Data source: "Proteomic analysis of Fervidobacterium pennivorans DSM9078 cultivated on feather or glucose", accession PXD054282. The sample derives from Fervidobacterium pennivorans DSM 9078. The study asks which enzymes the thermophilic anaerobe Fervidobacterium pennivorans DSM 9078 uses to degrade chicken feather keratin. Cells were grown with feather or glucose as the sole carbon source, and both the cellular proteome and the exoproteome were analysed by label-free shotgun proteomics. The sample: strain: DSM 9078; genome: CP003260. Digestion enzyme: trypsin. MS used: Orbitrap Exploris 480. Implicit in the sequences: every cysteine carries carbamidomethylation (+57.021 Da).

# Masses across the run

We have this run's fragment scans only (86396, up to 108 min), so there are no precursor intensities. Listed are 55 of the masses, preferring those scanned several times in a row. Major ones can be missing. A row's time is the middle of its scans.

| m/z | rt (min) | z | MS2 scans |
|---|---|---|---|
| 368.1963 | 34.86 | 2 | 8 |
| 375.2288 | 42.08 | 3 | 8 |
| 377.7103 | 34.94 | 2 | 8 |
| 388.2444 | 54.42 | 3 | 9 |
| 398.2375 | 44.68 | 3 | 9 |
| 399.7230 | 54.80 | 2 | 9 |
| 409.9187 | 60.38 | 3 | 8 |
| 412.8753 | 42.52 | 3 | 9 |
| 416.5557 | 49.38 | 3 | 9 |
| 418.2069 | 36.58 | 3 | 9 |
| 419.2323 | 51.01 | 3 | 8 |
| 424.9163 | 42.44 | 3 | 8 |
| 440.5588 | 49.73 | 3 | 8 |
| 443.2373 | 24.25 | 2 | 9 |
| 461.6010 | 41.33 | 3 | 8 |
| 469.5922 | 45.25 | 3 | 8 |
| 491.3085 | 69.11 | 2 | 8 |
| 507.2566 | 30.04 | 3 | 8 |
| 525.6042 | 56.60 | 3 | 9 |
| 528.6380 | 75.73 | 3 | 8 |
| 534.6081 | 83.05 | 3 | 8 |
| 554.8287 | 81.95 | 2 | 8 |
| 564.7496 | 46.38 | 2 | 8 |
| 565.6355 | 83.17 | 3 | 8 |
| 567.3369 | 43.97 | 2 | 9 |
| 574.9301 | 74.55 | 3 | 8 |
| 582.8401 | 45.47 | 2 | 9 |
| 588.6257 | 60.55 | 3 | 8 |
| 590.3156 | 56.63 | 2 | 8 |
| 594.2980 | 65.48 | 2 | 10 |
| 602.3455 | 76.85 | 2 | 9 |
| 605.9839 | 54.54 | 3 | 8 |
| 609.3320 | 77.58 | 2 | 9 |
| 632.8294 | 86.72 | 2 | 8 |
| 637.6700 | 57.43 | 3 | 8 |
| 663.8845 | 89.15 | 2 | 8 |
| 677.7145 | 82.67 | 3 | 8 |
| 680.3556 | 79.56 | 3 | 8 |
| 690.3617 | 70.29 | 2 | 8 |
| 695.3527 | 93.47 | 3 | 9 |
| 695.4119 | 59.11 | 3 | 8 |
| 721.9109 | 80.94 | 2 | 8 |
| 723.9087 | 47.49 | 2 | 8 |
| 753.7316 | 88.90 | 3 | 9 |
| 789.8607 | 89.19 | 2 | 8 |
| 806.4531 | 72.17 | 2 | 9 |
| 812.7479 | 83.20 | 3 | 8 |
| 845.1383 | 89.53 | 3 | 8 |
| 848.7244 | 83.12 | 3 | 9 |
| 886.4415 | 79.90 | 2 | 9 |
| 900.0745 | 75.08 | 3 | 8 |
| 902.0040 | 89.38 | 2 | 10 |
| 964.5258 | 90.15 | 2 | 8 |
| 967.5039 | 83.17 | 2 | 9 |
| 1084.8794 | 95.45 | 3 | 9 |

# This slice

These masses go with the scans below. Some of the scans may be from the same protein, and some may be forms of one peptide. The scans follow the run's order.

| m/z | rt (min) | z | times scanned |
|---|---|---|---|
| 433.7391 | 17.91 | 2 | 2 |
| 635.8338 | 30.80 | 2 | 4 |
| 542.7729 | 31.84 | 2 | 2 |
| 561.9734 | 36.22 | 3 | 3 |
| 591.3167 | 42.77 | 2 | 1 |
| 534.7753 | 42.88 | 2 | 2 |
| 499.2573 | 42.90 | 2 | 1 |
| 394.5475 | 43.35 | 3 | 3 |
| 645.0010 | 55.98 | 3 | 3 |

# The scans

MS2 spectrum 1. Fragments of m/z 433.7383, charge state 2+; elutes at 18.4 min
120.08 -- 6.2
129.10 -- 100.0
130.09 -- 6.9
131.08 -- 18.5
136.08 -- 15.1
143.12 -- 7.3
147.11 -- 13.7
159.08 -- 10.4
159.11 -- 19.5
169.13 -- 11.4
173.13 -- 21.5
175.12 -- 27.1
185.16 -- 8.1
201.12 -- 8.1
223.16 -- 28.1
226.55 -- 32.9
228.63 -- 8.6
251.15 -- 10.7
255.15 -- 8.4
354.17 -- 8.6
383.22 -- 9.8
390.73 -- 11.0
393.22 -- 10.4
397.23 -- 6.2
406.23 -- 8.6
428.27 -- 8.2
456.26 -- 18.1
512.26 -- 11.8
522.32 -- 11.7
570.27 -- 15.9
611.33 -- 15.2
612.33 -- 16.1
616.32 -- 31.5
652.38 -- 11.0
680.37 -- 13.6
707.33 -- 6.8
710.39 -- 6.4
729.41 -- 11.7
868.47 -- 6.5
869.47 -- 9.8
Top hit: HIAAMAPR
Match probability: 98%
Other contenders: none in contention
Assignments: 616.32 (y6), 223.16 (a2), 175.12 (y1), 729.41 (y7), 251.15 (b2), 393.22 (b4), 255.15 (y2-NH3)

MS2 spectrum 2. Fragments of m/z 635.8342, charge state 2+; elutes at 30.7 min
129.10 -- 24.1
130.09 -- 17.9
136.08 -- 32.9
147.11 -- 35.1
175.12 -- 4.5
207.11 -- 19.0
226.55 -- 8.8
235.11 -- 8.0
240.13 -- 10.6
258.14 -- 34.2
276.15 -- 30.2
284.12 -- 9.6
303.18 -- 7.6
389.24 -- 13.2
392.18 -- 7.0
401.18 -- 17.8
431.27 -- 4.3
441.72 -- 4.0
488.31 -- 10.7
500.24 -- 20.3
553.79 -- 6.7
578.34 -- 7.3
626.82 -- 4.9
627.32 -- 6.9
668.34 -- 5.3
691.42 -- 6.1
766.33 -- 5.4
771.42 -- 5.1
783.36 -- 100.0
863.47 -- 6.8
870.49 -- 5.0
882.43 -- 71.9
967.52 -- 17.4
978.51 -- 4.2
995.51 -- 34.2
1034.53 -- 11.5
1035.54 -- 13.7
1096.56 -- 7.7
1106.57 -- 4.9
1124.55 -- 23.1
Top hit: REDVPADVIEK
Match probability: 99%
Other contenders: none in contention
Assignments: 783.36 (b7), 882.43 (b8), 147.11 (y1), 258.14 (y2-H2O), 995.51 (b9), 276.15 (y2), 129.10 (y1-H2O), 1124.55 (b10), 500.24 (b4), 130.09 (y1-NH3), 401.18 (b3), 967.52 (a9), 389.24 (y3), 488.31 (y4), 284.12 (int. PAD), 1096.56 (y10-H2O), 392.18 (b7^2), 627.32 (precursor-NH3^2), 766.33 (b7-NH3), 668.34 (b6), 771.42 (y7), 870.49 (y8), 441.72 (b8^2)

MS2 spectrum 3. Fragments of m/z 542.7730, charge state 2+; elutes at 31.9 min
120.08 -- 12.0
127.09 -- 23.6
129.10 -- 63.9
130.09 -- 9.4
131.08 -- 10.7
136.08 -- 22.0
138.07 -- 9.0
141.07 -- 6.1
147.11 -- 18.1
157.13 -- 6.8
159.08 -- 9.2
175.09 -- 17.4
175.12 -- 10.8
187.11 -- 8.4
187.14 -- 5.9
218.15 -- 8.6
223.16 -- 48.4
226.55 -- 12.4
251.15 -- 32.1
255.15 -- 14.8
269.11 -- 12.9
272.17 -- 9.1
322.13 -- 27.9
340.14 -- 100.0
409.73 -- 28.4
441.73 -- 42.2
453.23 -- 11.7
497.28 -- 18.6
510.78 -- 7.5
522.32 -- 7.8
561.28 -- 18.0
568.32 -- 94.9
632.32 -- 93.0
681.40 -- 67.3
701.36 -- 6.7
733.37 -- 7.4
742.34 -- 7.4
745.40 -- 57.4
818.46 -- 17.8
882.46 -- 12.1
Top hit: AMHIAAM(ox)APR
Match probability: 99%
Other contenders: none in contention
Assignments: 340.14 (b3), 568.32 (y6-CH4SO), 632.32 (y6), 681.40 (y7-CH4SO), 745.40 (y7), 223.16 (int. HI-CO), 441.73 (y8^2), 251.15 (int. HI), 409.73 (y8-CH4SO^2), 322.13 (b3-H2O), 497.28 (y5-CH4SO), 561.28 (y5), 818.46 (y8-CH4SO), 175.09 (a2), 255.15 (y2-NH3), 269.11 (int. MH), 882.46 (y8), 453.23 (b4), 175.12 (y1), 272.17 (y2), 510.78 (precursor-CH4SO^2), 742.34 (b7)

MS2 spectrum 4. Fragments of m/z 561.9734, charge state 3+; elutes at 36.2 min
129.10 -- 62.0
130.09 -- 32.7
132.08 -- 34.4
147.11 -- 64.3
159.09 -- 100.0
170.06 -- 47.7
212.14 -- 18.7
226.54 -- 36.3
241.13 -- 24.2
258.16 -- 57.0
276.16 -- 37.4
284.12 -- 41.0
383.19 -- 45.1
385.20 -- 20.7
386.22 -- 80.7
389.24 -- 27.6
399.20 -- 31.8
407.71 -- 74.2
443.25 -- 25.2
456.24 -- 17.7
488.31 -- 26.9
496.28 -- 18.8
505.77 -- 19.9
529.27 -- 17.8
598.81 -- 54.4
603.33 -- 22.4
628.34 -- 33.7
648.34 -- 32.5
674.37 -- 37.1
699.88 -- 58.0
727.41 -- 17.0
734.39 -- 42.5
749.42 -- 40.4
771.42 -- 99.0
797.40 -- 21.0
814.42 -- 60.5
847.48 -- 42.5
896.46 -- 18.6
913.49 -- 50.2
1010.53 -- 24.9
Compared with scan 2, this peptide measures about 413.24 Da heavier. Recurring here: scan 2's y1, y2, y3, y4 and y7. Shifted by that mass, divided by the ion's charge: that scan's b3 to 814.42 (b6 here), b4 to 913.49 (b7 here), b7^2 to 598.81 (b10^2 here), b8^2 to 648.34 (b11^2 here).
Top hit: WVKREDVPADVIEK
Match probability: 99%
Other contenders: none in contention
Assignments: 159.09 (immonium W), 771.42 (y7), 386.22 (y7^2), 407.71 (b6^2), 147.11 (y1), 129.10 (y1-H2O), 814.42 (b6), 699.88 (y12^2), 258.16 (a2), 598.81 (b10^2), 913.49 (b7), 383.19 (int. DVPA), 284.12 (int. PAD), 749.42 (y13^2), 276.16 (y2), 674.37 (y6), 130.09 (y1-NH3), 648.34 (b11^2), 399.20 (b6-NH3^2), 389.24 (y3), 488.31 (y4), 603.33 (y5), 797.40 (b6-NH3), 505.77 (b8^2), 496.28 (int. PADVI), 896.46 (b7-NH3), 529.27 (int. KRED)

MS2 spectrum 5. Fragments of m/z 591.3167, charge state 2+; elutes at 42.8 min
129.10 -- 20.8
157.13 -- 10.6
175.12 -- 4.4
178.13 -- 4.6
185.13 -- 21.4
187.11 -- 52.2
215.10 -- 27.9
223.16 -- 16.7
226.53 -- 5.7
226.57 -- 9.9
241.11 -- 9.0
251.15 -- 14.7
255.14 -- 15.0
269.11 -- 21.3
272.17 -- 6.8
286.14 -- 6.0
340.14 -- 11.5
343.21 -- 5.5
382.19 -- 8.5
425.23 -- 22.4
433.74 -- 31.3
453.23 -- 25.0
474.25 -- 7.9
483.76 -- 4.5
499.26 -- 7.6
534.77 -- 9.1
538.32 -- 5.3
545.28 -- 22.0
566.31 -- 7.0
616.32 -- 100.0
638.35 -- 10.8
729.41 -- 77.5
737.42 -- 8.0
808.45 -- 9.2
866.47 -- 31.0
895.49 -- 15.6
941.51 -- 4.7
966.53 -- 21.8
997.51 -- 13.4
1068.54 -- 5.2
Compared with scan 1, the neutral mass is about 315.16 Da heavier. The peaks in common include scan 1's y1, y6 and y7. Shifted by that mass: that scan's b2 to 566.31 (b5 here).
Top hit: IAMHIAAMAPR
Match probability: 99%
Other contenders: none in contention
Assignments: 616.32 (y6), 729.41 (y7), 433.74 (y8^2), 866.47 (y8), 453.23 (b4), 425.23 (a4), 545.28 (y5), 185.13 (b2), 269.11 (int. MH), 223.16 (int. HI-CO), 255.14 (y2-NH3), 251.15 (int. HI), 997.51 (y9), 340.14 (int. AMH), 157.13 (a2), 534.77 (y10^2), 241.11 (int. MH-CO), 382.19 (int. MHI), 474.25 (y4), 499.26 (y9^2), 566.31 (b5), 272.17 (y2), 343.21 (y3), 538.32 (a5), 1068.54 (y10), 175.12 (y1)

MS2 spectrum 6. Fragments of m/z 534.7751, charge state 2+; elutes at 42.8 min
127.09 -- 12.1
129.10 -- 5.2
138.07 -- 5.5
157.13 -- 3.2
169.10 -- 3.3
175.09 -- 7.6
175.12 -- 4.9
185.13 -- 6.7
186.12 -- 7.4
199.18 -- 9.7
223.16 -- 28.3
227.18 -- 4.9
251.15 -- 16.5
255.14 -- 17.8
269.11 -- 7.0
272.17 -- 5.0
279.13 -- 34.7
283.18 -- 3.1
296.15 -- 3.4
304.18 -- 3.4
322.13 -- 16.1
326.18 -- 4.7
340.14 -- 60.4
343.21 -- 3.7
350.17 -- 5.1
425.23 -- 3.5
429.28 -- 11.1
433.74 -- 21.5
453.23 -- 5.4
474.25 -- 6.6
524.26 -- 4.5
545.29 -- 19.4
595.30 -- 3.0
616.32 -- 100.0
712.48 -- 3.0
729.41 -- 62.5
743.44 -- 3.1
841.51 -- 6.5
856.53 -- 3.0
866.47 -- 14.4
Relative to scan 3, this peptide measures about 16.00 Da lighter. Shared peaks include scan 3's b3, b4, y1 and y2. Moved by the same mass, divided by the ion's charge: scan 3's y5 to 545.29, y6 to 616.32, y7 to 729.41, y8 to 866.47, y8^2 to 433.74.
Top hit: AMHIAAMAPR
Match probability: 99%
Other contenders: none in contention
Assignments: 616.32 (y6), 729.41 (y7), 340.14 (b3), 223.16 (int. HI-CO), 433.74 (y8^2), 545.29 (y5), 255.14 (y2-NH3), 251.15 (int. HI), 322.13 (b3-H2O), 866.47 (y8), 175.09 (a2), 269.11 (int. MH), 185.13 (int. IA), 474.25 (y4), 453.23 (b4), 272.17 (y2), 175.12 (y1), 326.18 (y3-NH3), 524.26 (b5), 343.21 (y3), 425.23 (a4), 169.10 (int. AP), 157.13 (int. IA-CO), 595.30 (b6)

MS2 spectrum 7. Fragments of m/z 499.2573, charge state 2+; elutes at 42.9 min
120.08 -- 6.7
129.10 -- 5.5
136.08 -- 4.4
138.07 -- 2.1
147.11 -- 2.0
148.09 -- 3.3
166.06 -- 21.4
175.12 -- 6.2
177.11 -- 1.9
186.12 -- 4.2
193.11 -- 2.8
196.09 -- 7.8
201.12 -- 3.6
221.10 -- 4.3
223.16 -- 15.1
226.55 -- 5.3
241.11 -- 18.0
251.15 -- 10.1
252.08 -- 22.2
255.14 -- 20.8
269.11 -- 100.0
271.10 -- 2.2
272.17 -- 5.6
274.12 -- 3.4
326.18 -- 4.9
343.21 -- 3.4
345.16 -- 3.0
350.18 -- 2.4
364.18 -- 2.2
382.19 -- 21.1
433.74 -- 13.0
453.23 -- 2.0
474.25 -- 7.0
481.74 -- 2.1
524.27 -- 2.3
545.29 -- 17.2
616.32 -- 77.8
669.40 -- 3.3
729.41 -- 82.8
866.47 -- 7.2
Against scan 6, the neutral mass is about 71.04 Da lighter. The peaks in common include that scan's y2, y3, y4, y5, y6, y7, y8 and y8^2. Shifted by that mass: scan 6's b3 to 269.11 (b2 here), b4 to 382.19 (b3 here), b5 to 453.23 (b4 here), b6 to 524.27 (b5 here).
Top hit: MHIAAMAPR
Match probability: 99%
Other contenders: none in contention
Assignments: 269.11 (b2), 729.41 (y7), 616.32 (y6), 382.19 (b3), 255.14 (y2-NH3), 241.11 (a2), 545.29 (y5), 223.16 (int. HI-CO), 433.74 (y8^2), 251.15 (int. HI), 866.47 (y8), 474.25 (y4), 175.12 (y1), 272.17 (y2), 326.18 (y3-NH3), 343.21 (y3), 274.12 (int. AAM), 345.16 (int. AAMA), 524.27 (b5), 364.18 (b3-H2O), 453.23 (b4)

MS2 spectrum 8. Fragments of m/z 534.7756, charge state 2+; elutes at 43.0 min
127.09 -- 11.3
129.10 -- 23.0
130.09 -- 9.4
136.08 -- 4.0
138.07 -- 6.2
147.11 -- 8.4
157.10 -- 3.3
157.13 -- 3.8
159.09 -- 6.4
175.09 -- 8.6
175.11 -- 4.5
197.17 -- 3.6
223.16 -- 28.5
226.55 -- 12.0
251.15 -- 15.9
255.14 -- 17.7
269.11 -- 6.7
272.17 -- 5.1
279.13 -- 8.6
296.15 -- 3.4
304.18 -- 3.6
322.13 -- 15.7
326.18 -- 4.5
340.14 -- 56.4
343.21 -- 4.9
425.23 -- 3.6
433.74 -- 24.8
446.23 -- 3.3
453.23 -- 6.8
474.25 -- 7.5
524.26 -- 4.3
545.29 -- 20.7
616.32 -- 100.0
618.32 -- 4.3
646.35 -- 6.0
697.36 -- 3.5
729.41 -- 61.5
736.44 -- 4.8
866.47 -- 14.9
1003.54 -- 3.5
The same precursor as scan 6 and at about the same time. Recurring here: scan 6's y2, y3, y4, y5, y6, y7, y8 and y8^2.
Top hit: AMHIAAMAPR
Match probability: 99%
Other contenders: none in contention
Assignments: 616.32 (y6), 729.41 (y7), 340.14 (b3), 223.16 (int. HI-CO), 433.74 (y8^2), 545.29 (y5), 255.14 (y2-NH3), 251.15 (int. HI), 322.13 (b3-H2O), 866.47 (y8), 175.09 (a2), 474.25 (y4), 453.23 (b4), 269.11 (int. MH), 272.17 (y2), 343.21 (y3), 326.18 (y3-NH3), 524.26 (b5), 425.23 (a4)

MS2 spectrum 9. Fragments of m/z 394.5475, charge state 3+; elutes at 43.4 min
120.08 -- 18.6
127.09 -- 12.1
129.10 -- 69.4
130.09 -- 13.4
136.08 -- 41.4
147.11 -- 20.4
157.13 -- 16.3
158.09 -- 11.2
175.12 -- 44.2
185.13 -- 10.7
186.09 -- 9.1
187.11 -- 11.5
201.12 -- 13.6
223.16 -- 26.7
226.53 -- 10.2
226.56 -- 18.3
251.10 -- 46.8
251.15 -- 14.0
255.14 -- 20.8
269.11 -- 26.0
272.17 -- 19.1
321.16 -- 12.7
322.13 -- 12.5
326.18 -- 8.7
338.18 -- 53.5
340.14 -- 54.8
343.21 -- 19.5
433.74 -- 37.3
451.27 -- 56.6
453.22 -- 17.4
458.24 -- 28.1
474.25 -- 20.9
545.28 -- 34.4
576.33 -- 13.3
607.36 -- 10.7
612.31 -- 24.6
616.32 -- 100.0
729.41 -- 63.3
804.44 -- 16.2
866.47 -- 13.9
Same neutral mass as scan 5, in a different charge state. Recurring here: scan 5's y2, y3, y4, y5, y6, y7, y8 and y8^2.
Top hit: IAMHIAAMAPR
Match probability: 99%
Other contenders: none in contention
Assignments: 616.32 (y6), 729.41 (y7), 340.14 (int. AMH), 175.12 (y1), 433.74 (y8^2), 545.28 (y5), 223.16 (int. HI-CO), 269.11 (int. MH), 474.25 (y4), 255.14 (y2-NH3), 343.21 (y3), 272.17 (y2), 453.22 (b4), 157.13 (a2), 251.15 (int. HI), 866.47 (y8), 158.09 (y1-NH3), 185.13 (b2), 326.18 (y3-NH3)

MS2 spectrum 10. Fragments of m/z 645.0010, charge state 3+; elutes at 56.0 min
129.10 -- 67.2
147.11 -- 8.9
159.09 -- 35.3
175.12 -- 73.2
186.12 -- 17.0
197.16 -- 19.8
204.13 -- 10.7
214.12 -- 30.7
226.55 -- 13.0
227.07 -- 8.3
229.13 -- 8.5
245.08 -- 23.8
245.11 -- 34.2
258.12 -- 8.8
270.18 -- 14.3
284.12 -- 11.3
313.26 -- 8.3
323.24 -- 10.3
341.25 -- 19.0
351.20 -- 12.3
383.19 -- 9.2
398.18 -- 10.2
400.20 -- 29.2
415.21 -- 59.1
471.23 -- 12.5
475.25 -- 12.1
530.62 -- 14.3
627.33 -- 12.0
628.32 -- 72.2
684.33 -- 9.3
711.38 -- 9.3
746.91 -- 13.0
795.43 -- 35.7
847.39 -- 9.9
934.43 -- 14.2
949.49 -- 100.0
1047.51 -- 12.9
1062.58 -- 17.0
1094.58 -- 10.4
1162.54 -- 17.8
Top hit: EDVPADVIEKEKEIYR
Match probability: 90%
Other contenders: none in contention
Assignments: 175.12 (y1), 795.43 (y13^2), 245.08 (b2), 530.62 (y13^3), 746.91 (y12^2), 1094.58 (y8), 711.38 (y11^2), 227.07 (b2-H2O)

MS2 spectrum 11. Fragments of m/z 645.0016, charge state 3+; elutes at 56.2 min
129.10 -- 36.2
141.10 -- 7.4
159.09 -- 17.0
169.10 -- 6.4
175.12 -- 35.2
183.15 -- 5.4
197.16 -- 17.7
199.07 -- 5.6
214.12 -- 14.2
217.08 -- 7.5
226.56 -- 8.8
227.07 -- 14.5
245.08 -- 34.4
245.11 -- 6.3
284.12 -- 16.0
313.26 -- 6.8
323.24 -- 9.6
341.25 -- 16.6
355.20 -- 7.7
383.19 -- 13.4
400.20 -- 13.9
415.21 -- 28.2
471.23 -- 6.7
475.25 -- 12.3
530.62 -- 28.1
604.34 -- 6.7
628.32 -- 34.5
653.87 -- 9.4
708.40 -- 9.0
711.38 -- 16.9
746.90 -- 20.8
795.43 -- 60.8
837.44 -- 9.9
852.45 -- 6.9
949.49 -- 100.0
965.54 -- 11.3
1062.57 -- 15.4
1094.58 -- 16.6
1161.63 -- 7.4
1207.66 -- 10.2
Same precursor as scan 10 and at about the same time. The peaks in common include that scan's b2, y1, y8, y11^2, y12^2, y13^2 and y13^3.
Top hit: EDVPADVIEKEKEIYR
Match probability: 99%
Other contenders: none in contention
Assignments: 795.43 (y13^2), 175.12 (y1), 245.08 (b2), 530.62 (y13^3), 746.90 (y12^2), 711.38 (y11^2), 1094.58 (y8), 284.12 (int. PAD), 227.07 (b2-H2O), 383.19 (int. DVPA), 965.54 (y7), 1207.66 (y9), 837.44 (y6), 653.87 (y10^2), 708.40 (y5), 217.08 (a2), 604.34 (y9^2)

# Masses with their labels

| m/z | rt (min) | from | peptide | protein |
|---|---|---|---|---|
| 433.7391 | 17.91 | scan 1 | HIAAMAPR | tsf |
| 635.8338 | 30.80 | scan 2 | REDVPADVIEK | tsf |
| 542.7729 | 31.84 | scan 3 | AMHIAAM(ox)APR | tsf |
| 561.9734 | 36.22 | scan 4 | WVKREDVPADVIEK | tsf |
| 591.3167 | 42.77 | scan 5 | IAMHIAAMAPR | tsf |
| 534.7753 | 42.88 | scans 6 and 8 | AMHIAAMAPR | tsf |
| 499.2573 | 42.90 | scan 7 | MHIAAMAPR | tsf |
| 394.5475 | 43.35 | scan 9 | IAMHIAAMAPR | tsf |
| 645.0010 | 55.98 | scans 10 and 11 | EDVPADVIEKEKEIYR | tsf |

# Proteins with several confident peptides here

- Scans 1, 2, 3, 4, 5, 6, 7, 8, 9, 10 and 11: 7 peptides of Elongation factor Ts (tsf, H9UB54). These scans cover residues 97-127 of its 197 residues.